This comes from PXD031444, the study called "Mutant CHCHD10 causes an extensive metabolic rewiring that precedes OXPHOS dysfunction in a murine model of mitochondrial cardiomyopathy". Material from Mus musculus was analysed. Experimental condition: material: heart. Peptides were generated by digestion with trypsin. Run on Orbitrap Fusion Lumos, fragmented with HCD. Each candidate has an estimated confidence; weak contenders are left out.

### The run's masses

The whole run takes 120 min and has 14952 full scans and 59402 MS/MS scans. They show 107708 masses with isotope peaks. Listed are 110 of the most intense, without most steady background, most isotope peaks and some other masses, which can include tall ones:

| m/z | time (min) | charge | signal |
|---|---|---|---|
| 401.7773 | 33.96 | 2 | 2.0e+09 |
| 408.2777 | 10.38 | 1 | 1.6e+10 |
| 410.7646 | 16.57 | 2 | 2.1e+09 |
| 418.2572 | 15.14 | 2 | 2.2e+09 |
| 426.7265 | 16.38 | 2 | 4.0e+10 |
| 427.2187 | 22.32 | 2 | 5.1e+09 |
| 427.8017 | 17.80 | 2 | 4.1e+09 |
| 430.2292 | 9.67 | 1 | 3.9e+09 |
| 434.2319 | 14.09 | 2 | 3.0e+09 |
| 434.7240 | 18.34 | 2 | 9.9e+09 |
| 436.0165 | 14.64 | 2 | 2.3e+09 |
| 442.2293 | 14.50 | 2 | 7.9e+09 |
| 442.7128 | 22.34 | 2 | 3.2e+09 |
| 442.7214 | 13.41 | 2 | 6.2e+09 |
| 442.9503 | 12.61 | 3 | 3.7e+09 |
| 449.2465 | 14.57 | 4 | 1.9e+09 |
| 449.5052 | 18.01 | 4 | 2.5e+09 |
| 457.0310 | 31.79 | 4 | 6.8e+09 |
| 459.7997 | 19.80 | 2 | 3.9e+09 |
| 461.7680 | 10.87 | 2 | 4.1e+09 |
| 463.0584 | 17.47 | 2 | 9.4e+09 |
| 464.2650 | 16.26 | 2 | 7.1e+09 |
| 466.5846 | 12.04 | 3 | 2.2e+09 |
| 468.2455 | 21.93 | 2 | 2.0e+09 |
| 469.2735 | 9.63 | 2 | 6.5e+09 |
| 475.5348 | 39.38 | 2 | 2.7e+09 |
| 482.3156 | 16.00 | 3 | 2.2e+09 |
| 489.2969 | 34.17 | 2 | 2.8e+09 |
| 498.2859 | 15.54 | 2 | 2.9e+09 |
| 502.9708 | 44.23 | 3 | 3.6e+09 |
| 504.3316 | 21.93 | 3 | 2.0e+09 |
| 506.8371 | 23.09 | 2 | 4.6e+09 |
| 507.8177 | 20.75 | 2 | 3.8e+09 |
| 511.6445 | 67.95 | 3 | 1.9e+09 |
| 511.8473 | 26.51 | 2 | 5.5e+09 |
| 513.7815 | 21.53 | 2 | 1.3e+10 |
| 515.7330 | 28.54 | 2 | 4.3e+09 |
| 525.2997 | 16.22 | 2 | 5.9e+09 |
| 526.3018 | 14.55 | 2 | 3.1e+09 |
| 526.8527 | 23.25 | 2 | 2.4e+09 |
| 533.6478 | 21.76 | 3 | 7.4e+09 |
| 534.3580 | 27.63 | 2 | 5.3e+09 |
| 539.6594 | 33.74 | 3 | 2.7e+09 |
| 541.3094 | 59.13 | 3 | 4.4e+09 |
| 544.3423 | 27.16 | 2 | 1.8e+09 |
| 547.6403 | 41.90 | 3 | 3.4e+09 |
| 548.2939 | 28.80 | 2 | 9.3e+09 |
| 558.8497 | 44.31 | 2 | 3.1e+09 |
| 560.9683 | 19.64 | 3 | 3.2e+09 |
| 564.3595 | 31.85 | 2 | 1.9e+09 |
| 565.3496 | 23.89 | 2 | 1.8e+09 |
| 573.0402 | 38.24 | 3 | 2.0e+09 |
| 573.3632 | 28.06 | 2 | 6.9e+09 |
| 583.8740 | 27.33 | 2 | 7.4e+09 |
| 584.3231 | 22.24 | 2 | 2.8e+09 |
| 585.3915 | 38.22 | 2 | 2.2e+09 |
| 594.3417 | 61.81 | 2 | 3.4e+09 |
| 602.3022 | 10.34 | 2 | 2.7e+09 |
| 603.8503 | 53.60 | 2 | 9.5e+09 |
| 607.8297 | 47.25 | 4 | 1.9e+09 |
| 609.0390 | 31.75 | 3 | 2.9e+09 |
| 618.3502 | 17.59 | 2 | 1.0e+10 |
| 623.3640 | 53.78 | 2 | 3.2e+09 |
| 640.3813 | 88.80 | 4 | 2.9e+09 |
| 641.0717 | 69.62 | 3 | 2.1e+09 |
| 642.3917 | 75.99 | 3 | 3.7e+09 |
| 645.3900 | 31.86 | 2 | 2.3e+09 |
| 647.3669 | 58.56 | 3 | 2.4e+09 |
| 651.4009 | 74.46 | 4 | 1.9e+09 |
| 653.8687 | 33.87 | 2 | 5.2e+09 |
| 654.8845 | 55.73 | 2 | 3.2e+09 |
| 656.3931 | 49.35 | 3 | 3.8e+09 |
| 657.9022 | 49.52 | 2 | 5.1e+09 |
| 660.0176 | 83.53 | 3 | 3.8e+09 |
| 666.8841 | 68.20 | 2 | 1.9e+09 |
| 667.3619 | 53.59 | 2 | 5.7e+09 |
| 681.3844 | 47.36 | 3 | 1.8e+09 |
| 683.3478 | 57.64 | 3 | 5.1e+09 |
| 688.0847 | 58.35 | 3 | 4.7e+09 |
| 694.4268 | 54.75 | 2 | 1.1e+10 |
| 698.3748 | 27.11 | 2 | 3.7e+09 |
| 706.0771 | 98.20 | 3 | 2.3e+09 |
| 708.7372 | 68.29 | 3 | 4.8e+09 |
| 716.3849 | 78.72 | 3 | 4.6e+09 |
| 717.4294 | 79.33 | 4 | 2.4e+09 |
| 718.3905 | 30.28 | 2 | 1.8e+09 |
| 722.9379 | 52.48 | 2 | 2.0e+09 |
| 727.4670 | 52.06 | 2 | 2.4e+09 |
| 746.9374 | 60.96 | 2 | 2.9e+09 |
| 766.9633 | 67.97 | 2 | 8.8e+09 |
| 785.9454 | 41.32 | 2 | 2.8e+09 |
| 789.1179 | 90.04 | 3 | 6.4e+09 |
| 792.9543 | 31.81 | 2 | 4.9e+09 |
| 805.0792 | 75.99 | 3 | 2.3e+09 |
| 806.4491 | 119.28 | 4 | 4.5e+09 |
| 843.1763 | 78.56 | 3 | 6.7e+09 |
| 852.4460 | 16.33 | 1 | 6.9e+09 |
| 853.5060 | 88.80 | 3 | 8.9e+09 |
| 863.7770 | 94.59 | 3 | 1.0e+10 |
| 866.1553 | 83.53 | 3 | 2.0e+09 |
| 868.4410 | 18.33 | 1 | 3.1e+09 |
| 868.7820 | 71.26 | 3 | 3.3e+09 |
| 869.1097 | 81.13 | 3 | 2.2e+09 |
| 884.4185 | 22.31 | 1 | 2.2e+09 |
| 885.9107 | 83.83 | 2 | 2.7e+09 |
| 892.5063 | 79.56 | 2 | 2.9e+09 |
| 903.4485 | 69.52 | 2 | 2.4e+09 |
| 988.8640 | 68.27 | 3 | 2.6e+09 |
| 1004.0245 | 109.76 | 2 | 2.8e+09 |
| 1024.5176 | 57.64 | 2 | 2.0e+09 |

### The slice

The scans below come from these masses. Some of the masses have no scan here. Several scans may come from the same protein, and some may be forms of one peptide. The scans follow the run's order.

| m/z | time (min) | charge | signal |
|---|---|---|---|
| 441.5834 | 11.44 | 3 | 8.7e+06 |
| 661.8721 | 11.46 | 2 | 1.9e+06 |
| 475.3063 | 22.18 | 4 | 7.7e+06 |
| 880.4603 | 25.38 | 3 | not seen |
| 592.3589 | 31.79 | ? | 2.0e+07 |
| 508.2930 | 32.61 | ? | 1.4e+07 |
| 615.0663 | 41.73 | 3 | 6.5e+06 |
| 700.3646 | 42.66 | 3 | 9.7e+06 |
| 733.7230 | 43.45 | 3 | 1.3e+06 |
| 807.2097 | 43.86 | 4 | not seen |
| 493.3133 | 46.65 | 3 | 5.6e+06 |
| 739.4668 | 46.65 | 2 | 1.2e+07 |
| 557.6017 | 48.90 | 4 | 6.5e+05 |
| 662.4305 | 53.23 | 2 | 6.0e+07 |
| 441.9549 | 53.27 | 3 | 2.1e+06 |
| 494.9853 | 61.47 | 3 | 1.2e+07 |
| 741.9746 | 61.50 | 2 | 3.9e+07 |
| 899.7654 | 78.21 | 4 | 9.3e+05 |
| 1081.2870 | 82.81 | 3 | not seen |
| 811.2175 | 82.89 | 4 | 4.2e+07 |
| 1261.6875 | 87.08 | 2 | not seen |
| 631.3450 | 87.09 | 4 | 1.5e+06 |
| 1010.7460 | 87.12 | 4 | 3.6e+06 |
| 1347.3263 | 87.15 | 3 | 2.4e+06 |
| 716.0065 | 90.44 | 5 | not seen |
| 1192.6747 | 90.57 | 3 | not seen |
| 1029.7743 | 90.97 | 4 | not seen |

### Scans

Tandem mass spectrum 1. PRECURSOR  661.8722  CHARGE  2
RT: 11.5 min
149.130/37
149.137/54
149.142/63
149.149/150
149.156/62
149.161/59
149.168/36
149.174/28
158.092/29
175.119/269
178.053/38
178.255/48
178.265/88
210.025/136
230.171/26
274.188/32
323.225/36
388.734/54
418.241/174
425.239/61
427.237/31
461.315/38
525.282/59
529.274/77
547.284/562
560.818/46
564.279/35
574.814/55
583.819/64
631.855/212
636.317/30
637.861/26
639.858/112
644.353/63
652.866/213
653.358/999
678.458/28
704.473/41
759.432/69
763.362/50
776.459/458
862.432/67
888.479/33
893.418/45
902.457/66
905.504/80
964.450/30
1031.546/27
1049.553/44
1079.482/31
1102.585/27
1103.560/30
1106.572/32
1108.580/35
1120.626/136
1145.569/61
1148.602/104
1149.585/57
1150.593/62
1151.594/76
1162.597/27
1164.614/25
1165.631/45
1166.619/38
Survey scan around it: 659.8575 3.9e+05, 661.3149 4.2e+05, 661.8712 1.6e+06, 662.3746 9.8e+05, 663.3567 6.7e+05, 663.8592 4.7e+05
Ion assignments: y1 +R (175.12) | y2 +V (274.19) | y4 +GS (418.24) | y5 +E (547.28) | y7 +TD (763.36) | y8 +V (862.43) | b1 +[+304.2071]-R (461.32) | b4 +VTD (776.46) | b4^2+ (388.73) | b5 +E (905.50) | b7 +GS (1049.55) | b7^2+ (525.28) | b8^2+ +V (574.81) | y1-NH3 (158.09) | y5-H2O (529.27) | b4-NH3 (759.43) | b5-NH3 (888.48) | b7-H2O (1031.55) | parent-H2O^2+ (652.87) | parent-NH3^2+ (653.36)
Sequence: [+304.2071]-RVTDEGSVR (prob. 0.99)
Protein: Synaptopodin 2-like protein (Synpo2l, Q8BWB1)

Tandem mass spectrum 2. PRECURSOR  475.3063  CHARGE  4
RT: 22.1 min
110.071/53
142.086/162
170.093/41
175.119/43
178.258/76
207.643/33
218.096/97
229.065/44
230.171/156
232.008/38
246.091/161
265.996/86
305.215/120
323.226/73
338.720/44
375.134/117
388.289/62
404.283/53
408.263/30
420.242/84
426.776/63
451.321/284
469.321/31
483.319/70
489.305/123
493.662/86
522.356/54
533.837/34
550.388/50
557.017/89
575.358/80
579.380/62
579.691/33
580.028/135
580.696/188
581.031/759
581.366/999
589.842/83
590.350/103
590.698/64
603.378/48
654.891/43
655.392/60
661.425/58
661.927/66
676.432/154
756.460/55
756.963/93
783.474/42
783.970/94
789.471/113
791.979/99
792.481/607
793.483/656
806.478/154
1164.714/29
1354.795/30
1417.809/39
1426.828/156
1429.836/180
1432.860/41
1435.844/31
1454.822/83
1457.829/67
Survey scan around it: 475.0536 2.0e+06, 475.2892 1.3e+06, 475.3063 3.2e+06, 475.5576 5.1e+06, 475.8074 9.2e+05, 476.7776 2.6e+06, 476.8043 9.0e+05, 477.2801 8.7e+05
Ion assignments: y1 +K[+304.2071] (451.32) | y2 +A (522.36) | y3 +G (579.38) | y4 +P (676.43) | y4^2+ (338.72) | y8^3+ (493.66) | b1 +[+304.2071]-D (420.24) | b2^2+ +K[+304.2071] (426.78) | b3^2+ +I (483.32) | b4^2+ +T (533.84) | b5^3+ +R (408.26) | b5-NH3^2+ (603.38) | tag ion (305.22)
Sequence: [+304.2071]-DK[+304.2071]ITRPGAK[+304.2071] (prob. 0.90)
Protein: DnaJ homolog subfamily B member 11 (Dnajb11, Q99KV1)

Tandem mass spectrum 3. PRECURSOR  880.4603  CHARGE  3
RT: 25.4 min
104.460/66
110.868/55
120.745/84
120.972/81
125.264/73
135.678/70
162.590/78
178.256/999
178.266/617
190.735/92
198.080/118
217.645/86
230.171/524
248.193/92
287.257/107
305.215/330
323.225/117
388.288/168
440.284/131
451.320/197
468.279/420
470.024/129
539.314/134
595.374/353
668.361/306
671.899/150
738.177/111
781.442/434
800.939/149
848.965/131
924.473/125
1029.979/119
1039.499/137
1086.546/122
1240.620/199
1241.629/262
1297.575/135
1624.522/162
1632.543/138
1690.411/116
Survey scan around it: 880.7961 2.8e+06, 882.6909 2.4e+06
Ion assignments: y1 +K[+304.2071] (451.32) | y3 +GS (595.37) | y5 +GE (781.44) | y7^2+ +EK[+304.2071] (671.90) | y9^2+ +EE (800.94) | y14^2+ (1086.55) | b1 +[+304.2071]-Y (468.28) | b2 +A (539.31) | b3 +E (668.36) | b5 +QQ (924.47) | b6 +D (1039.50) | b8 +EE (1297.58) | a1 (440.28) | tag ion (305.22)
Sequence: [+304.2071]-YAEQQDEEEK[+304.2071]GEGSK[+304.2071] (prob. 0.99)
Protein: ATP-dependent RNA helicase DHX29 (Dhx29, Q6PGC1)

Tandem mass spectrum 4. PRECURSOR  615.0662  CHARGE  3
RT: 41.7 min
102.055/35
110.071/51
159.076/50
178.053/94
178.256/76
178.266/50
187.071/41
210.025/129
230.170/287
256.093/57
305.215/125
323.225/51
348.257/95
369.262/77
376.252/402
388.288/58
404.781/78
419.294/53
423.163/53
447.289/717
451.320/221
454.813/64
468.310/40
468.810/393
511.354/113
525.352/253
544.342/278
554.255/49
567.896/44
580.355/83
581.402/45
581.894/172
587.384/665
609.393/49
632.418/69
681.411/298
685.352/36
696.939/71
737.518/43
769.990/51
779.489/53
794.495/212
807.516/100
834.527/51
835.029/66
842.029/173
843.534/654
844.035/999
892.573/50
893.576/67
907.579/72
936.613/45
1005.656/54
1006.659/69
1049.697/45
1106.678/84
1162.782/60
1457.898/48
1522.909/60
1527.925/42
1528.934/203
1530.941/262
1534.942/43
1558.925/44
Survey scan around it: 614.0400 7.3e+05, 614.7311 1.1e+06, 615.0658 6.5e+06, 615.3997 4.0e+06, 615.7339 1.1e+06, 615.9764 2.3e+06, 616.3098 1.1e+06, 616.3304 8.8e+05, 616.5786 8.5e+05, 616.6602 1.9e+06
Ion assignments: y1 +K[+304.2071] (451.32) | y3 +TE (681.41) | y4 +I (794.50) | y5 +I (907.58) | y7 +AQ (1106.68) | b1 +[+304.2071]-K[+304.2071] (737.52) | b1^2+ (369.26) | b2^2+ +A (404.78) | b3 +Q (936.61) | b3^2+ (468.81) | b4 +I (1049.70) | b4^2+ (525.35) | b5 +I (1162.78) | b5^2+ (581.89) | b6^2+ +T (632.42) | b7^2+ +E (696.94) | parent-NH3^3+ (609.39) | imm E (102.06) | tag ion (305.22)
Sequence: [+304.2071]-K[+304.2071]AQIITEK[+304.2071] (prob. 0.99)
Protein: Reticulon-4 (Rtn4, Q99P72)

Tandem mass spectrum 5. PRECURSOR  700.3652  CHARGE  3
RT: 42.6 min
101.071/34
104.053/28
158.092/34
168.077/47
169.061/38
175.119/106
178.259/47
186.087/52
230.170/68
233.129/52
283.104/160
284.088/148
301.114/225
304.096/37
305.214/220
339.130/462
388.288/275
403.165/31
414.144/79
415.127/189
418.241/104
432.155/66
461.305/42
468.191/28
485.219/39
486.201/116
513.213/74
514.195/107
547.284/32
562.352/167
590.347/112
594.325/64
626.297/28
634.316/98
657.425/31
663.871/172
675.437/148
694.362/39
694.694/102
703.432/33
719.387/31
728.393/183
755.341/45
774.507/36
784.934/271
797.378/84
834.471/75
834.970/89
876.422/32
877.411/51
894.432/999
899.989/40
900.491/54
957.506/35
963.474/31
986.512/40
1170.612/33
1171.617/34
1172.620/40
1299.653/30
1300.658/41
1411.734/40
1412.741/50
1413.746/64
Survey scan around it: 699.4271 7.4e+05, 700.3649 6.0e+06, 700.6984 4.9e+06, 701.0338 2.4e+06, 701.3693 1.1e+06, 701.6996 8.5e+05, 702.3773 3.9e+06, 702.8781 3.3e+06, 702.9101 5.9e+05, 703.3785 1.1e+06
Ion assignments: y1 +R (175.12) | y4 +ATA (418.24) | y5 +E (547.28) | y6 +S (634.32) | y7 +Y (797.38) | y8 +P (894.43) | y9^2+ +K[+304.2071] (663.87) | y10^2+ +E (728.39) | y11^2+ +L (784.93) | y12^2+ +V (834.47) | y13^2+ +M (899.99) | y14^2+ +D (957.51) | b2 +QG (186.09) | b3 +D (301.11) | b4 +M (432.16) | y8-H2O (876.42) | y8-NH3 (877.41) | y10-H2O^2+ (719.39) | b2-H2O (168.08) | b2-NH3 (169.06) | b3-H2O (283.10) | b3-NH3 (284.09) | b4-H2O (414.14) | b4-NH3 (415.13) | b5-H2O (513.21) | b5-NH3 (514.20) | b6-H2O (626.30) | b7-H2O (755.34) | b8-H2O^2+ (594.33) | a1 (101.07) | a2 (158.09) | parent-H2O^3+ (694.36) | parent-NH3^3+ (694.69) | int GDM (304.10) | int GDMV (403.17) | int EK[+304.2071] (562.35) | int LEK[+304.2071]-H2O (657.43) | int LEK[+304.2071] (675.44) | int VLEK[+304.2071] (774.51) | imm M (104.05) | tag ion (305.21) | y12^2+ isotope (834.97) | y13^2+ isotope (900.49)
Sequence: QGDMVLEK[+304.2071]PYSEATAR (prob. 0.99)
Protein: Mitochondrial inner membrane m-AAA protease component AFG3L2 (Afg3l2, Q8JZQ2)

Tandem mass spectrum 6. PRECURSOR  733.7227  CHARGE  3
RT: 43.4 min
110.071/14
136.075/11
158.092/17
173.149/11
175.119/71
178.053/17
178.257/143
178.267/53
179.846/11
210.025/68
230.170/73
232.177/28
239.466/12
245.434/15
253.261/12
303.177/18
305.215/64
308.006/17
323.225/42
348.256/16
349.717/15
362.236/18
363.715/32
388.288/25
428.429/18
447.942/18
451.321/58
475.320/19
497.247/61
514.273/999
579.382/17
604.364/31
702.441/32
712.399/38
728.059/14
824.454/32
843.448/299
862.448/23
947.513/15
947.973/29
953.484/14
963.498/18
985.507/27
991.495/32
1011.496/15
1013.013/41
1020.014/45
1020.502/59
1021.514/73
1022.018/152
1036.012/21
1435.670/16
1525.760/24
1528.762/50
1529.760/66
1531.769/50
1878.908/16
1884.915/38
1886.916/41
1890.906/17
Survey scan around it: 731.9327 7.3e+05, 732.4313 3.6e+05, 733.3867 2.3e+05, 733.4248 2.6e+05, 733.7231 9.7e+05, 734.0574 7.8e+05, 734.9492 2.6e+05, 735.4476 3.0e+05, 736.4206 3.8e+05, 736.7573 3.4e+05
Ion assignments: y1 +R (175.12) | y2 +Q (303.18) | y4 +PN (514.27) | b1 +[+304.2071]-G (362.24) | b2 +L (475.32) | b3 +E (604.36) | b5 +EE (862.45) | b6 +E (991.50) | b7^2+ +K[+304.2071] (712.40) | b9^2+ +FD (843.45) | y1-NH3 (158.09) | y4-NH3 (497.25) | a6 (963.50) | tag ion (305.22)
Sequence: [+304.2071]-GLEEEEK[+304.2071]FDPNQR (prob. 0.99)
Protein: ATP-dependent RNA helicase DHX29 (Dhx29, Q6PGC1)

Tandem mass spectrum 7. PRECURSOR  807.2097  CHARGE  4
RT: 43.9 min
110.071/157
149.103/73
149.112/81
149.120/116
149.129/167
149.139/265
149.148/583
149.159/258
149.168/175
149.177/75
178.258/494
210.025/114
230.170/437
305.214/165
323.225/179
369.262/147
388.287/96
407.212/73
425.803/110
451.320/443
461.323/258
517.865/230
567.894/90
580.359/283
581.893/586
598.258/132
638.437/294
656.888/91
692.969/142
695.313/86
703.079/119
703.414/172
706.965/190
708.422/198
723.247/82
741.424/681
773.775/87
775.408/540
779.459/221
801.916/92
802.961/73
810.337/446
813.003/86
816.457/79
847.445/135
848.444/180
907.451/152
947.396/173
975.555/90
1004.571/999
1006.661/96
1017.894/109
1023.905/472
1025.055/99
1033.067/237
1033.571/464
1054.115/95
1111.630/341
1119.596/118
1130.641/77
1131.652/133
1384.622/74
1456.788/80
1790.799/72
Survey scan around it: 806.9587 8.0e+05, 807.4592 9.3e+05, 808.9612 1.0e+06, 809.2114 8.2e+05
Ion assignments: y1 +K[+304.2071] (451.32) | y2 +E (580.36) | y3 +Q (708.42) | y4 +A (779.46) | y6 +PQ (1004.57) | y7 +D (1119.60) | y13^2+ (907.45) | b1^2+ +[+304.2071]-K[+304.2071] (369.26) | b2^2+ +L (425.80) | b3^2+ +A (461.32) | b4^2+ +L (517.87) | b5^2+ +Q (581.89) | b6^2+ +L (638.44) | b7^2+ +H (706.97) | b9^2+ +PD (813.00) | b13^2+ (1054.12) | b13^3+ (703.08) | b14^2+ +D (1111.63) | b14^3+ (741.42) | b15^3+ +P (773.78) | b16^3+ +Q (816.46) | int PDRNPD (695.31) | imm H (110.07) | tag ion (305.21) | b13^3+ isotope (703.41)
Sequence: [+304.2071]-K[+304.2071]LALQLHPDRNPDDPQAQEK[+304.2071] (prob. 0.99)
Protein: DnaJ homolog subfamily B member 11 (Dnajb11, Q99KV1)

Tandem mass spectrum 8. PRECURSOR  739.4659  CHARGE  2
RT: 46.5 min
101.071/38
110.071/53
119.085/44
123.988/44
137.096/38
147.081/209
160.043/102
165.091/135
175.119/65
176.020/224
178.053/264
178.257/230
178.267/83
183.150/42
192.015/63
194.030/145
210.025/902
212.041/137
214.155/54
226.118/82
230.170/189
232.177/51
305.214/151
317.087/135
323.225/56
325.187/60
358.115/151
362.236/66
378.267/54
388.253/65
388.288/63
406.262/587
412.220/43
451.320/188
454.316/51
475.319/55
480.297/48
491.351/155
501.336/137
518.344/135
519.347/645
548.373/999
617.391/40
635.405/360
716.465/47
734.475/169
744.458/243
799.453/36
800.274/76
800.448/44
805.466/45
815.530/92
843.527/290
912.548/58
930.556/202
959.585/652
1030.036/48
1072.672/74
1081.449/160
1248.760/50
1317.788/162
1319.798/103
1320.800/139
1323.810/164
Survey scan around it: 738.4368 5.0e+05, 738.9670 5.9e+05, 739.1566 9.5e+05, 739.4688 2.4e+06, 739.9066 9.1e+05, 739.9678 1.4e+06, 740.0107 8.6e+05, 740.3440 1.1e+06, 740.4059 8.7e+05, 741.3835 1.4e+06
Ion assignments: y1 +K[+304.2071] (451.32) | y2 +P (548.37) | y3 +S (635.41) | y4 +V (734.48) | y6 +PQ (959.59) | y6^2+ (480.30) | y7 +L (1072.67) | b1 +[+304.2071]-T (406.26) | b2 +L (519.35) | b4 +PQ (744.46) | b5 +V (843.53) | b6 +S (930.56) | y3-H2O (617.39) | y4-H2O (716.47) | b2-H2O (501.34) | b6-H2O (912.55) | a1 (378.27) | a2 (491.35) | a5 (815.53) | int PQ (226.12) | int PQV (325.19) | int PQVS (412.22) | imm Q (101.07) | tag ion (305.21)
Sequence: [+304.2071]-TLPQVSPK[+304.2071] (prob. 0.99)
Protein: Synaptopodin 2-like protein (Synpo2l, Q8BWB1)

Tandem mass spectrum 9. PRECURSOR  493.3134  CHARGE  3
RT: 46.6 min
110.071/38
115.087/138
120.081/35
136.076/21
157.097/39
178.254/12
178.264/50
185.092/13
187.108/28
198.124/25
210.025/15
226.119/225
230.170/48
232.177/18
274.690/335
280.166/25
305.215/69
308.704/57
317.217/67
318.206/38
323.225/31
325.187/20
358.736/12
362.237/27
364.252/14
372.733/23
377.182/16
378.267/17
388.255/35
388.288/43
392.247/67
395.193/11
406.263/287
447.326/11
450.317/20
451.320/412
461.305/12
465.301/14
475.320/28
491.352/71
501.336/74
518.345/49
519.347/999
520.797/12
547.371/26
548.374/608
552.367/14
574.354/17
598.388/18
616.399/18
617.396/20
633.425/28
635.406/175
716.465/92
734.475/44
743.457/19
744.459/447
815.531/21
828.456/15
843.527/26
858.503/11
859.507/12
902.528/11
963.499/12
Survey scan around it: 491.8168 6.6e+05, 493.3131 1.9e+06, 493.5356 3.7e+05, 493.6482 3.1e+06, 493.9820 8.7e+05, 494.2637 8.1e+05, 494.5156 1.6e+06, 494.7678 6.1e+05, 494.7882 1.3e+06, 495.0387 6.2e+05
The same neutral mass as scan 8, in a different charge state and at about the same time. Shared peaks include scan 8's b1, b2, b4, b5, y1, y2, y3 and y4.
Ion assignments: y1 +K[+304.2071] (451.32) | y2 +P (548.37) | y2^2+ (274.69) | y3 +S (635.41) | y3^2+ (318.21) | y4 +V (734.48) | b1 +[+304.2071]-T (406.26) | b2 +L (519.35) | b3 +P (616.40) | b4 +Q (744.46) | b5 +V (843.53) | y3-H2O (617.40) | y4-H2O (716.47) | y4-H2O^2+ (358.74) | b2-H2O (501.34) | b3-H2O (598.39) | a1 (378.27) | a2 (491.35) | a5 (815.53) | int SP-CO (157.10) | int SP (185.09) | int VS (187.11) | int PQ-CO (198.12) | int PQ (226.12) | int PQV (325.19) | tag ion (305.22)
Sequence: [+304.2071]-TLPQVSPK[+304.2071] (prob. 0.99)
Protein: Synaptopodin 2-like protein (Synpo2l, Q8BWB1)

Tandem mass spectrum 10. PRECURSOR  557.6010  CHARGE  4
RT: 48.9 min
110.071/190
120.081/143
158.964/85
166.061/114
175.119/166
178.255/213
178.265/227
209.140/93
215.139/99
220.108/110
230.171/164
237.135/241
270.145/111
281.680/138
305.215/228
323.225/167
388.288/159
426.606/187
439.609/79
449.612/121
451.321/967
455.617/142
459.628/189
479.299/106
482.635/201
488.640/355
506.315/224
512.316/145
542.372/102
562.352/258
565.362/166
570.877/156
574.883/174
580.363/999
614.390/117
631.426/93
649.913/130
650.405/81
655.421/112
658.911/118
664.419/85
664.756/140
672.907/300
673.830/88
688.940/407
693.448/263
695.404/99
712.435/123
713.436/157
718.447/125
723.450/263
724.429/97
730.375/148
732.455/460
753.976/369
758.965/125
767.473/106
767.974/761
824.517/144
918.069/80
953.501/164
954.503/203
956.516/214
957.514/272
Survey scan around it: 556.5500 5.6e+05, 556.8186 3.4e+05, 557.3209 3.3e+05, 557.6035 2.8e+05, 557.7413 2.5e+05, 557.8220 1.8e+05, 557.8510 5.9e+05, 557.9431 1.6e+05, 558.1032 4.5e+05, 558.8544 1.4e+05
Ion assignments: y1 +K[+304.2071] (451.32) | y2 +E (580.36) | y3 +L (693.45) | y12^3+ (664.42) | b2 +VH (237.14) | b7^2+ (574.88) | b8^2+ +L (631.43) | b9^2+ +D (688.94) | b9^3+ (459.63) | b10^2+ +S (732.46) | b10^3+ (488.64) | b11^2+ +A (767.97) | b11^3+ (512.32) | b12^2+ +L (824.52) | y2-H2O (562.35) | y2-H2O^2+ (281.68) | b10-H2O^2+ (723.45) | b11-H2O^2+ (758.97) | a2 (209.14) | imm H (110.07) | tag ion (305.22) | y12^3+ isotope (664.76)
Sequence: VHLRPLK[+304.2071]LDSALEK[+304.2071] (prob. 0.99)
Protein: Mitochondrial inner membrane m-AAA protease component AFG3L2 (Afg3l2, Q8JZQ2)

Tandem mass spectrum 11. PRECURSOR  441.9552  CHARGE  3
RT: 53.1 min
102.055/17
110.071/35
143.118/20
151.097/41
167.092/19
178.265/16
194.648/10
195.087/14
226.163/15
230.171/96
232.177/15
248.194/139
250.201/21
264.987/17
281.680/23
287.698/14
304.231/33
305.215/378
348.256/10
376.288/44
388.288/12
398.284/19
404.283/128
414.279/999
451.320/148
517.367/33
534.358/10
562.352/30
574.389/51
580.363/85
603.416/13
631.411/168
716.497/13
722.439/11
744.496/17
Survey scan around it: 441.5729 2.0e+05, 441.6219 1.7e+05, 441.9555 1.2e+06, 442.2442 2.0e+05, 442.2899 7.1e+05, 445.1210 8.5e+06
Ion assignments: y1 +K[+304.2071] (451.32) | y1^2+ (226.16) | y2 +E (580.36) | b1 +[+304.2071]-V (404.28) | b2 +I (517.37) | b3 +G (574.39) | b4 +G (631.41) | b5 +L (744.50) | y2-H2O (562.35) | y2-H2O^2+ (281.68) | a1 (376.29) | a4 (603.42) | a5 (716.50) | imm E (102.06) | tag ion (305.22)
Sequence: [+304.2071]-VIGGLEK[+304.2071] (prob. 0.98)
Protein: Mitochondrial inner membrane m-AAA protease component AFG3L2 (Afg3l2, Q8JZQ2) (or a close relative)

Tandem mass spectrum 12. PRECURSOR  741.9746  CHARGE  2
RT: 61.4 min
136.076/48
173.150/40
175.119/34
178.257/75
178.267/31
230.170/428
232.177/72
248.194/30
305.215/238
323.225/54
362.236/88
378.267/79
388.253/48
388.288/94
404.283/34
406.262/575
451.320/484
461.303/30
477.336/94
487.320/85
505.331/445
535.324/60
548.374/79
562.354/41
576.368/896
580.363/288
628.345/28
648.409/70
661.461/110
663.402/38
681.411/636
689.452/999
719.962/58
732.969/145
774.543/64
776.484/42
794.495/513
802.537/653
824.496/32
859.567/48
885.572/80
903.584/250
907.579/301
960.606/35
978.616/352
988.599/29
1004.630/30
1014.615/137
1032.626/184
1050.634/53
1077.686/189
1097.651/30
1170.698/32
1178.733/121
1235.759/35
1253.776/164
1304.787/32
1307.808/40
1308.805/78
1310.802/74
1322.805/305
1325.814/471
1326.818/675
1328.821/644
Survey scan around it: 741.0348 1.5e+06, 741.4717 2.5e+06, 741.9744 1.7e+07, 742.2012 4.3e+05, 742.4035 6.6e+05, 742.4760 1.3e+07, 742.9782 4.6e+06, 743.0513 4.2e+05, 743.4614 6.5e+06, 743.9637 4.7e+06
Ion assignments: y1 +K[+304.2071] (451.32) | y2 +E (580.36) | y3 +T (681.41) | y4 +L (794.50) | y5 +L (907.58) | y6 +A (978.62) | y7 +V (1077.69) | b1 +[+304.2071]-T (406.26) | b2 +V (505.33) | b3 +A (576.37) | b4 +L (689.45) | b5 +L (802.54) | b6 +T (903.58) | b7 +E (1032.63) | y2-H2O (562.35) | y3-H2O (663.40) | y4-H2O (776.48) | y6-H2O (960.61) | b2-H2O (487.32) | b6-H2O (885.57) | b7-H2O (1014.62) | a1 (378.27) | a2 (477.34) | a3 (548.37) | a4 (661.46) | a5 (774.54) | a7 (1004.63) | parent-H2O^2+ (732.97) | tag ion (305.22)
Sequence: [+304.2071]-TVALLTEK[+304.2071] (prob. 0.99)
Protein: Mitochondrial inner membrane m-AAA protease component AFG3L2 (Afg3l2, Q8JZQ2)

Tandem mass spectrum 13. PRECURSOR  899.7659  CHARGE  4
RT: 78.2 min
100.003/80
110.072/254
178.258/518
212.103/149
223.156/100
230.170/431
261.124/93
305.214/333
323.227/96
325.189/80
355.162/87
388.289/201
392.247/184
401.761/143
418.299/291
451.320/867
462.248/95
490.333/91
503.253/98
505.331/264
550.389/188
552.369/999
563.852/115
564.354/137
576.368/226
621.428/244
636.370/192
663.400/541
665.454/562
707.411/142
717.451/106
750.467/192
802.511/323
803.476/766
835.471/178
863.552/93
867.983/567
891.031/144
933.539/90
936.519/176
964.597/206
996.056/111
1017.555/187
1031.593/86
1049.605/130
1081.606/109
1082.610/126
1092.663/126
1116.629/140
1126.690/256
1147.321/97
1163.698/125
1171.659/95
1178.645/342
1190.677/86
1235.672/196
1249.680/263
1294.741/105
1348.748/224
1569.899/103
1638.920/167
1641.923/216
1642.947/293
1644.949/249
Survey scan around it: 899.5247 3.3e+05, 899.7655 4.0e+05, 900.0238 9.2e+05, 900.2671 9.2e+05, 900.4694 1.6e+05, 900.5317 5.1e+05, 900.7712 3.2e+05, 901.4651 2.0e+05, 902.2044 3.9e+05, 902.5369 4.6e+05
Ion assignments: y1 +K[+304.2071] (451.32) | y2 +T (552.37) | y3 +I (665.45) | y4 +H (802.51) | y4^2+ (401.76) | y7 +PNL (1126.69) | y7^2+ (563.85) | y14^2+ (996.06) | b1 +[+304.2071]-L (418.30) | b2 +S (505.33) | b3 +A (576.37) | b4 +S (663.40) | b7 +PQE (1017.56) | b8 +V (1116.63) | b10^2+ +GK[+304.2071] (803.48) | b12^2+ +PY (933.54) | b16^2+ (1171.66) | b17^2+ +Q (1235.67) | int PN (212.10) | int PY (261.12) | int PNL (325.19) | int PQE (355.16) | int PNLH (462.25) | int GK[+304.2071] (490.33) | int PYLE (503.25) | imm H (110.07) | tag ion (305.21) | y7^2+ isotope (564.35)
Sequence: [+304.2071]-LSASPQEVGK[+304.2071]PYLESFQPNLHITK[+304.2071] (prob. 0.99)
Protein: Reticulon-4 (Rtn4, Q99P72)

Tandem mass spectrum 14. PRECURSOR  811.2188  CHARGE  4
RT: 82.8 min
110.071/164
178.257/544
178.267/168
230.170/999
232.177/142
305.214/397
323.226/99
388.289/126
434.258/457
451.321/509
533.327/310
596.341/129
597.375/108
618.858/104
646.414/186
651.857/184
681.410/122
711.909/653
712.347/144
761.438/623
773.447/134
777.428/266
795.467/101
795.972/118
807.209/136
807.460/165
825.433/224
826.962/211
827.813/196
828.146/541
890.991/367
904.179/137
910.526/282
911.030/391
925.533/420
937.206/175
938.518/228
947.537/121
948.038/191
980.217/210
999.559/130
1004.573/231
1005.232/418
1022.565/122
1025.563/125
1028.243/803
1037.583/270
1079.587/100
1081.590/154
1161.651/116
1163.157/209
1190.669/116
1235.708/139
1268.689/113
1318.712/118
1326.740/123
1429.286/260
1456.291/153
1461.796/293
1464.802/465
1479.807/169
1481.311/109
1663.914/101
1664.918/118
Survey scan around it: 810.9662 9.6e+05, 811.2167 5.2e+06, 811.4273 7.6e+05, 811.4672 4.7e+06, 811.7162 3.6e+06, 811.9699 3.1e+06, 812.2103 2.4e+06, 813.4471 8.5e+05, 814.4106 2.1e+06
Ion assignments: y1 +K[+304.2071] (451.32) | y3 +TE (681.41) | y5 +PF (925.53) | y8 +GPR (1235.71) | y11^2+ +QLL (795.47) | y13^2+ +MV (910.53) | y16^3+ +K[+304.2071]ND (827.81) | b1 +[+304.2071]-E (434.26) | b2 +V (533.33) | b3 +L (646.41) | b4 +D (761.44) | b5^2+ +K[+304.2071] (597.38) | b7^2+ +ND (711.91) | b8^2+ +M (777.43) | b9^2+ +V (826.96) | b10^2+ +Q (890.99) | b11^2+ +L (947.54) | y7-NH3 (1161.65) | tag ion (305.21) | y11^2+ isotope (795.97) | y16^3+ isotope (828.15) | y13^2+ isotope (911.03) | b11^2+ isotope (948.04)
Sequence: [+304.2071]-EVLDK[+304.2071]NDMVQLLGPRPFTEK[+304.2071] (prob. 0.99)
Protein: Mitochondrial inner membrane m-AAA protease component AFG3L2 (Afg3l2, Q8JZQ2)

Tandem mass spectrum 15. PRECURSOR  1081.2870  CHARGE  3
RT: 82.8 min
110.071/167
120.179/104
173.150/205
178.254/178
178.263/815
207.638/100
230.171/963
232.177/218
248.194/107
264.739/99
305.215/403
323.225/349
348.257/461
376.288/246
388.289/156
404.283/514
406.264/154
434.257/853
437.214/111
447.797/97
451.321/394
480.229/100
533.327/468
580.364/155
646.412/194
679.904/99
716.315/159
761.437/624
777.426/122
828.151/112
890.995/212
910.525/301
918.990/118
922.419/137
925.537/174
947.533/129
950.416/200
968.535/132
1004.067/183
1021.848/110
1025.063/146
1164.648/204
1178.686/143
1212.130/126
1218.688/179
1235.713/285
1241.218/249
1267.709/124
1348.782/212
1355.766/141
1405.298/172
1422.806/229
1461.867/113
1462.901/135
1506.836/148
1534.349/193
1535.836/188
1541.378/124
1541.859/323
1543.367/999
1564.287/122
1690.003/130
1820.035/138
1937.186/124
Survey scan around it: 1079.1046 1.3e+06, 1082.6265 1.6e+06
Same neutral mass as scan 14, at another charge and at about the same time. The peaks in common include that scan's b4, b8^2+, b10^2+, b11^2+, y1, y5, y8 and y13^2+.
Ion assignments: y1 +K[+304.2071] (451.32) | y2 +E (580.36) | y5 +PFT (925.54) | y7 +PR (1178.69) | y8 +G (1235.71) | y9 +L (1348.78) | y10 +L (1461.87) | y13 +MVQ (1820.04) | y13^2+ (910.53) | y15^2+ +ND (1025.06) | y16^2+ +K[+304.2071] (1241.22) | b1 +[+304.2071]-E (434.26) | b2 +V (533.33) | b3 +L (646.41) | b4 +D (761.44) | b7 +K[+304.2071]ND (1422.81) | b8^2+ +M (777.43) | b10^2+ +VQ (891.00) | b11^2+ +L (947.53) | b12^2+ +L (1004.07) | y8-NH3 (1218.69) | b8-H2O (1535.84) | a1 (406.26) | tag ion (305.22)
Sequence: [+304.2071]-EVLDK[+304.2071]NDMVQLLGPRPFTEK[+304.2071] (prob. 0.99)
Protein: Mitochondrial inner membrane m-AAA protease component AFG3L2 (Afg3l2, Q8JZQ2)

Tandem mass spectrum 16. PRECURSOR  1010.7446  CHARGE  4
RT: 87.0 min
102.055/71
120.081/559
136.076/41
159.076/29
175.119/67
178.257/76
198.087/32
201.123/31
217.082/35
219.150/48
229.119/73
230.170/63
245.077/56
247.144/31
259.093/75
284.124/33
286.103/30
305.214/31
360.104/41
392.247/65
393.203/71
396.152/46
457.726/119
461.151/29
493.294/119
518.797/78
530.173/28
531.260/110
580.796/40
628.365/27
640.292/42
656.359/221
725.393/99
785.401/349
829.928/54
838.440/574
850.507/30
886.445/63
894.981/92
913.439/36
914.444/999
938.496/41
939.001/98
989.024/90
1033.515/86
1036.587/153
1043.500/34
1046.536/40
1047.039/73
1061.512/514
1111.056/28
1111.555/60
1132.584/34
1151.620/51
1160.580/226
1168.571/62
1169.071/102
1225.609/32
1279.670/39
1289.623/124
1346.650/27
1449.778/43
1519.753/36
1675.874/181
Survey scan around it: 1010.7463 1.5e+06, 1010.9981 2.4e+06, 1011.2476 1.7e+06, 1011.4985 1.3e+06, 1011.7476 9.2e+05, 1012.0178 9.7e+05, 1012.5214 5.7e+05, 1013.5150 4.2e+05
Ion assignments: y1 +R (175.12) | y4 +NK[+304.2071]E (850.51) | y5 +W (1036.59) | y5^2+ (518.80) | y6 +D (1151.62) | y7 +Q (1279.67) | y9 +GL (1449.78) | y9^2+ (725.39) | y11 +PE (1675.87) | y11^2+ (838.44) | y12^2+ +L (894.98) | y13^2+ +S (938.50) | y14^2+ +T (989.02) | y15^2+ +D (1046.54) | y16^2+ +E (1111.06) | y17^2+ +D (1168.57) | b1 +[+304.2071]-S (392.25) | b2 +T (493.29) | b3 +Y (656.36) | b4 +E (785.40) | b5 +E (914.44) | b6 +F (1061.51) | b7 +V (1160.58) | b8 +E (1289.62) | b9 +G (1346.65) | y11-NH3^2+ (829.93) | b6-H2O (1043.50) | a3 (628.37) | a5 (886.45) | a6 (1033.52) | a7 (1132.58) | int GT (159.08) | int SL (201.12) | int DT (217.08) | int FV-CO (219.15) | int VE (229.12) | int DE (245.08) | int FV (247.14) | int EE (259.09) | int PEG (284.12) | int DED (360.10) | int DEDT (461.15) | int PEGLQD (640.29) | imm E (102.06) | imm F (120.08) | imm Y (136.08) | tag ion (305.21) | y15^2+ isotope (1047.04) | y16^2+ isotope (1111.56) | y17^2+ isotope (1169.07)
Sequence: [+304.2071]-STYEEFVEGTGSLDEDTSLPEGLQDWNK[+304.2071]ER (prob. 0.99)
Protein: Mitochondrial inner membrane m-AAA protease component AFG3L2 (Afg3l2, Q8JZQ2)

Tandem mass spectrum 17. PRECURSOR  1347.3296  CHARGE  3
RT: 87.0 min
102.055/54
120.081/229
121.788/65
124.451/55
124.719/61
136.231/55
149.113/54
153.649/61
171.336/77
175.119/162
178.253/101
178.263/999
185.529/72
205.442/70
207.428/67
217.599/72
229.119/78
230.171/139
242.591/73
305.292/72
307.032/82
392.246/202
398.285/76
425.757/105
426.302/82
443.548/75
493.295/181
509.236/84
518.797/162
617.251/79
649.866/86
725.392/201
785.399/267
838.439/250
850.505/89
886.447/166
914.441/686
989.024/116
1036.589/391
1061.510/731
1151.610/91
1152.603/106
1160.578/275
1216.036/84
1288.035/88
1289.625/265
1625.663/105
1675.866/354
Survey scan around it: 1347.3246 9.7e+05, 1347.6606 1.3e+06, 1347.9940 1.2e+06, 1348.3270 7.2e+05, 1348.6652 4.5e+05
Same neutral mass as scan 16, at another charge and at about the same time. Recurring here: that scan's y4, y5, y5^2+, y6, y9^2+, y11, y11^2+ and y14^2+.
Ion assignments: y1 +R (175.12) | y4 +NK[+304.2071]E (850.51) | y4^2+ (425.76) | y5 +W (1036.59) | y5^2+ (518.80) | y6 +D (1151.61) | y9^2+ +GLQ (725.39) | y11 +PE (1675.87) | y11^2+ (838.44) | y14^2+ +TSL (989.02) | b1 +[+304.2071]-S (392.25) | b2 +T (493.30) | b4 +YE (785.40) | b5 +E (914.44) | b6 +F (1061.51) | b7 +V (1160.58) | b8 +E (1289.63) | a5 (886.45) | int VE (229.12) | imm E (102.06) | imm F (120.08)
Sequence: [+304.2071]-STYEEFVEGTGSLDEDTSLPEGLQDWNK[+304.2071]ER (prob. 0.90)
Protein: Mitochondrial inner membrane m-AAA protease component AFG3L2 (Afg3l2, Q8JZQ2)

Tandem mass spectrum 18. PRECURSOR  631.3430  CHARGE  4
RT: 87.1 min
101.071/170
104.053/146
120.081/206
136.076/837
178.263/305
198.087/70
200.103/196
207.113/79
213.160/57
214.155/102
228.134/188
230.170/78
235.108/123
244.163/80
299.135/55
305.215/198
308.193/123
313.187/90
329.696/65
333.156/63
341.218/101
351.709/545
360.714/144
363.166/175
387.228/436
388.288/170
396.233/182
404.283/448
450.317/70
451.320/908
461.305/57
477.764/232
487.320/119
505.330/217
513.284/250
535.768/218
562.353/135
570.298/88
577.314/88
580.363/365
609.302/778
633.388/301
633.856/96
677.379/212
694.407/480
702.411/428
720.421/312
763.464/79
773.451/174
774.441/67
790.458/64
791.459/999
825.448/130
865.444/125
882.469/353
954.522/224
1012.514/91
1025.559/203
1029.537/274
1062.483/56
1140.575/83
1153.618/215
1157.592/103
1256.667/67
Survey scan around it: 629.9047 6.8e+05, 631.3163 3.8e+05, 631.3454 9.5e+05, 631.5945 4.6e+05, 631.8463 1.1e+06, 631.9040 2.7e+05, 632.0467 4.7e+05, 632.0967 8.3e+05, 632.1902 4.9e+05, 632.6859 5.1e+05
Ion assignments: y1 +K[+304.2071] (451.32) | y2 +E (580.36) | y3 +N (694.41) | y4 +M (825.45) | y5 +G (882.47) | y6 +F (1029.54) | y7 +Q (1157.59) | y8 +V (1256.67) | b1 +[+304.2071]-V (404.28) | b2 +T (505.33) | b3 +Q (633.39) | b4 +S (720.42) | b5 +A (791.46) | b6 +Y (954.52) | b7 +A (1025.56) | b8 +Q (1153.62) | y2-H2O (562.35) | y3-NH3 (677.38) | y5-NH3 (865.44) | y6-NH3 (1012.51) | y7-NH3 (1140.58) | y7-H2O^2+ (570.30) | b2-H2O (487.32) | b4-H2O (702.41) | b5-H2O (773.45) | a5 (763.46) | int AQ (200.10) | int AY-CO (207.11) | int IV (213.16) | int VQ (228.13) | int AY (235.11) | int AQI (313.19) | int QFG (333.16) | int QIV (341.22) | int YAQ (363.17) | imm Q (101.07) | imm M (104.05) | imm F (120.08) | imm Y (136.08) | tag ion (305.22)
Sequence: [+304.2071]-VTQSAYAQIVQFGMNEK[+304.2071] (prob. 0.99)
Protein: Mitochondrial inner membrane m-AAA protease component AFG3L2 (Afg3l2, Q8JZQ2)

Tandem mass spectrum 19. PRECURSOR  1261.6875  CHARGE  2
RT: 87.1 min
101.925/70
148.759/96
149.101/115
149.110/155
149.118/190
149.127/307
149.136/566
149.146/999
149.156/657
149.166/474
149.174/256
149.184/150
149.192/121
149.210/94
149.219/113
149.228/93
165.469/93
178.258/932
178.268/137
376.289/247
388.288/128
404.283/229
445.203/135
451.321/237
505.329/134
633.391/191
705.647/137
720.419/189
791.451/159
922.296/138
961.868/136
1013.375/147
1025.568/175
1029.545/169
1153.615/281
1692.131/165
The same neutral mass as scan 18, in a different charge state and at about the same time. The peaks in common include scan 18's b2, b3, b4, b5, b7, b8, y1 and y6.
Ion assignments: y1 +K[+304.2071] (451.32) | y6 (1029.55) | b1 +[+304.2071]-V (404.28) | b2 +T (505.33) | b3 +Q (633.39) | b4 +S (720.42) | b5 +A (791.45) | b7 +YA (1025.57) | b8 +Q (1153.62) | a1 (376.29)
Sequence: [+304.2071]-VTQSAYAQIVQFGMNEK[+304.2071] (prob. 0.99)
Protein: Mitochondrial inner membrane m-AAA protease component AFG3L2 (Afg3l2, Q8JZQ2)

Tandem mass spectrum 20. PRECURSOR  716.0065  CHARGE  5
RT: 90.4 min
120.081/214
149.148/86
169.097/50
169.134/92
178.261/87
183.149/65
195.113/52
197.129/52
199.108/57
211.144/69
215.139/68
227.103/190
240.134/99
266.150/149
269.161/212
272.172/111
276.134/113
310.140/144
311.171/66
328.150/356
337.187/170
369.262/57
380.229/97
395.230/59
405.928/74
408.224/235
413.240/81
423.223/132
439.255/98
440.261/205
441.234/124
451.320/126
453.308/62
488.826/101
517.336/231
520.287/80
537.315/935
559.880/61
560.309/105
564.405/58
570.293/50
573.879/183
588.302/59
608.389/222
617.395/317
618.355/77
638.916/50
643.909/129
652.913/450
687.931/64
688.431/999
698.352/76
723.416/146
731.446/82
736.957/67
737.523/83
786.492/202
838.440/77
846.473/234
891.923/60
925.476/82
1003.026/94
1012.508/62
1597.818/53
Ion assignments: y2 +PR (272.17) | y4 +PA (440.26) | y5 +P (537.32) | y5^2+ (269.16) | y7 +SV (723.42) | y8 +D (838.44) | y9 +S (925.48) | y10 +S (1012.51) | y15 (1597.82) | y20^2+ (1003.03) | b1 +[+304.2071]-K[+304.2071] (737.52) | b1^2+ (369.26) | b3^2+ +PA (453.31) | b4^2+ +A (488.83) | b5^2+ +G (517.34) | b6^2+ +L (573.88) | b7^2+ +S (617.40) | b8^2+ +A (652.91) | b9^2+ +A (688.43) | b10^2+ +P (736.96) | b11^2+ +V (786.49) | y5-NH3 (520.29) | b7-H2O^2+ (608.39) | b8-H2O^2+ (643.91) | int PA (169.10) | int PV-CO (169.13) | int PL-CO (183.15) | int PP (195.11) | int PV (197.13) | int PL (211.14) | int PAA (240.13) | int PPA (266.15) | int PAAA (311.17) | int PPAA (337.19) | int PPAAA (408.22) | int PLLD (439.26) | imm F (120.08)
Sequence: [+304.2071]-K[+304.2071]PAAGLSAAPVPPAAAPLLDFSSDSVPPAPR (prob. 0.99)
Protein: Reticulon-4 (Rtn4, Q99P72)

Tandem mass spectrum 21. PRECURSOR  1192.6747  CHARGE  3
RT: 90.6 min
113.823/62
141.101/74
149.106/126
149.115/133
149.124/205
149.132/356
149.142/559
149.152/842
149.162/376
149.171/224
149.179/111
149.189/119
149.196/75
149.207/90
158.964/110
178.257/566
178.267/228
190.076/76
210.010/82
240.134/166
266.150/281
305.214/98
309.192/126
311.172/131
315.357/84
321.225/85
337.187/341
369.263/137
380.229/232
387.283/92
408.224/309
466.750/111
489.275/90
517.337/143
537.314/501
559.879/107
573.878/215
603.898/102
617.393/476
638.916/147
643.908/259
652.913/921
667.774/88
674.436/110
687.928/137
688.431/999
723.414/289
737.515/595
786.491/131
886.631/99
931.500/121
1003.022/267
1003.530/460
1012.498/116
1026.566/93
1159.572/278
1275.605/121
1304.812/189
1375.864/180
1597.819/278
The same neutral mass as scan 20, at another charge and at about the same time. The peaks in common include that scan's b8^2+, b9^2+, b11^2+, y5, y7, y10, y15 and y20^2+.
Ion assignments: y5 (537.31) | y7 +SV (723.41) | y10 +SSD (1012.50) | y11 +F (1159.57) | y15 (1597.82) | y20^2+ (1003.02) | b1 +[+304.2071]-K[+304.2071] (737.52) | b1^2+ (369.26) | b5^2+ (517.34) | b6^2+ +L (573.88) | b7^2+ +S (617.39) | b8 +A (1304.81) | b8^2+ (652.91) | b9 +A (1375.86) | b9^2+ (688.43) | b11^2+ +PV (786.49) | b8-H2O^2+ (643.91) | int PAA (240.13) | int PPA (266.15) | int PAAA (311.17) | int PPAA (337.19) | int PPAAA (408.22) | tag ion (305.21) | y20^2+ isotope (1003.53)
Sequence: [+304.2071]-K[+304.2071]PAAGLSAAPVPPAAAPLLDFSSDSVPPAPR (prob. 0.90)
Protein: Reticulon-4 (Rtn4, Q99P72)

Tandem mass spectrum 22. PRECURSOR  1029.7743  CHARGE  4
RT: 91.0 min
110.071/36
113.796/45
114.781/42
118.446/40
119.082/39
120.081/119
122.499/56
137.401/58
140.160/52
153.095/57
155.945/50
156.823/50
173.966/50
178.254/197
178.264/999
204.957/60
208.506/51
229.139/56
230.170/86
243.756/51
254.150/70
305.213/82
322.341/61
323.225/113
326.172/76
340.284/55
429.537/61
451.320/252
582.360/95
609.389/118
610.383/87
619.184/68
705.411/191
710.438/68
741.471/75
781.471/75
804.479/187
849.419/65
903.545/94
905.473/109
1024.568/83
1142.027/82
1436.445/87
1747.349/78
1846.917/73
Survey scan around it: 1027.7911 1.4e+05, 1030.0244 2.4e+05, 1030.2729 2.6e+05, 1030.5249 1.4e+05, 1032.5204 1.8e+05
Ion assignments: y1 +K[+304.2071] (451.32) | y3 +GT (609.39) | y4 +T (710.44) | y5 +A (781.47) | y7 +NE (1024.57) | b4 (705.41) | b5 +V (804.48) | b6 +V (903.55) | int PDL (326.17) | tag ion (305.21)
Sequence: [+304.2071]-VTEAVVATM[+15.9949]PEGLTPDLVQEAC[+57.0215]ESELNEATGTK[+304.2071] with an M+2 precursor (prob. 0.70); or [+304.2071]-VTEAVVATMP[+15.9949]EGLTPDLVQEAC[+57.0215]ESELNEATGTK[+304.2071] with an M+2 precursor (prob. 0.05); or [+304.2071]-VTEAVVATMPEGLTP[+15.9949]DLVQEAC[+57.0215]ESELNEATGTK[+304.2071] with an M+2 precursor (prob. 0.05)
Protein: Reticulon-4 (Rtn4, Q99P72)

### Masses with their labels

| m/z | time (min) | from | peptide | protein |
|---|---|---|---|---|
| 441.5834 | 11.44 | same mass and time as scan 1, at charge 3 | [+304.2071]-RVTDEGSVR | Synpo2l |
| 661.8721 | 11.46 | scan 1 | [+304.2071]-RVTDEGSVR | Synpo2l |
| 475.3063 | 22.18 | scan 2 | [+304.2071]-DK[+304.2071]ITRPGAK[+304.2071] | Dnajb11 |
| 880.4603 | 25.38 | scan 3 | [+304.2071]-YAEQQDEEEK[+304.2071]GEGSK[+304.2071] | Dhx29 |
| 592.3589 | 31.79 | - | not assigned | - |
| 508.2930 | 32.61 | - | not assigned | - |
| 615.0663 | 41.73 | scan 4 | [+304.2071]-K[+304.2071]AQIITEK[+304.2071] | Rtn4 |
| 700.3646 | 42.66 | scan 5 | QGDMVLEK[+304.2071]PYSEATAR | Afg3l2 |
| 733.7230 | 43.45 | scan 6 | [+304.2071]-GLEEEEK[+304.2071]FDPNQR | Dhx29 |
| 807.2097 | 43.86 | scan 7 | [+304.2071]-K[+304.2071]LALQLHPDRNPDDPQAQEK[+304.2071] | Dnajb11 |
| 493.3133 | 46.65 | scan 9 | [+304.2071]-TLPQVSPK[+304.2071] | Synpo2l |
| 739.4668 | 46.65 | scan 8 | [+304.2071]-TLPQVSPK[+304.2071] | Synpo2l |
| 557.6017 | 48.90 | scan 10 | VHLRPLK[+304.2071]LDSALEK[+304.2071] | Afg3l2 |
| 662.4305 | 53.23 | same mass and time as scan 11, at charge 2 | [+304.2071]-VIGGLEK[+304.2071] | Afg3l2 (or a close relative) |
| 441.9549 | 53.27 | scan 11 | [+304.2071]-VIGGLEK[+304.2071] | Afg3l2 (or a close relative) |
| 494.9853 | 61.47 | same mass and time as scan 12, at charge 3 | [+304.2071]-TVALLTEK[+304.2071] | Afg3l2 |
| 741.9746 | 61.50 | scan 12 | [+304.2071]-TVALLTEK[+304.2071] | Afg3l2 |
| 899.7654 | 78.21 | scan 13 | [+304.2071]-LSASPQEVGK[+304.2071]PYLESFQPNLHITK[+304.2071] | Rtn4 |
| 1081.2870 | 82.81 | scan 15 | [+304.2071]-EVLDK[+304.2071]NDMVQLLGPRPFTEK[+304.2071] | Afg3l2 |
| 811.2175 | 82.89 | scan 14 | [+304.2071]-EVLDK[+304.2071]NDMVQLLGPRPFTEK[+304.2071] | Afg3l2 |
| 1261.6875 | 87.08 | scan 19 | [+304.2071]-VTQSAYAQIVQFGMNEK[+304.2071] | Afg3l2 |
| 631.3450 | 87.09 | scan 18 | [+304.2071]-VTQSAYAQIVQFGMNEK[+304.2071] | Afg3l2 |
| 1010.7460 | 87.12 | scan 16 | [+304.2071]-STYEEFVEGTGSLDEDTSLPEGLQDWNK[+304.2071]ER | Afg3l2 |
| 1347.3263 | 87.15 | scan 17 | [+304.2071]-STYEEFVEGTGSLDEDTSLPEGLQDWNK[+304.2071]ER | Afg3l2 |
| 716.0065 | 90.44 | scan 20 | [+304.2071]-K[+304.2071]PAAGLSAAPVPPAAAPLLDFSSDSVPPAPR | Rtn4 |
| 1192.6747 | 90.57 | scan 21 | [+304.2071]-K[+304.2071]PAAGLSAAPVPPAAAPLLDFSSDSVPPAPR | Rtn4 |
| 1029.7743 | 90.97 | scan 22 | [+304.2071]-VTEAVVATM[+15.9949]PEGLTPDLVQEAC[+57.0215]ESELNEATGTK[+304.2071] with an M+2 precursor (site uncertain) | Rtn4 |

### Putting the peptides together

- Scans 1, 8 and 9: 2 peptides of Synaptopodin 2-like protein (Synpo2l, Q8BWB1). These scans cover residues 83-91 and 694-701 of its 975 residues.
- Scans 2 and 7: 2 peptides of DnaJ homolog subfamily B member 11 (Dnajb11, Q99KV1). These scans cover residues 47-66 and 290-298 of its 358 residues.
- Scans 3 and 6: 2 peptides of ATP-dependent RNA helicase DHX29 (Dhx29, Q6PGC1). These scans cover residues 234-261 of its 1365 residues.
- Scans 4, 13, 20, 21 and 22: 4 peptides of Reticulon-4 (Rtn4, Q99P72). These scans cover residues 59-89, 480-487, 516-548 and 765-788 of its 1162 residues.
- Scans 5, 10, 11, 12, 14, 15, 16, 17, 18 and 19: 7 peptides of Mitochondrial inner membrane m-AAA protease component AFG3L2 (Afg3l2, Q8JZQ2). These scans cover residues 488-501, 551-557, 652-668, 679-694, 711-718 and 733-782 of its 802 residues. 1 of the peptides could also come from a close relative.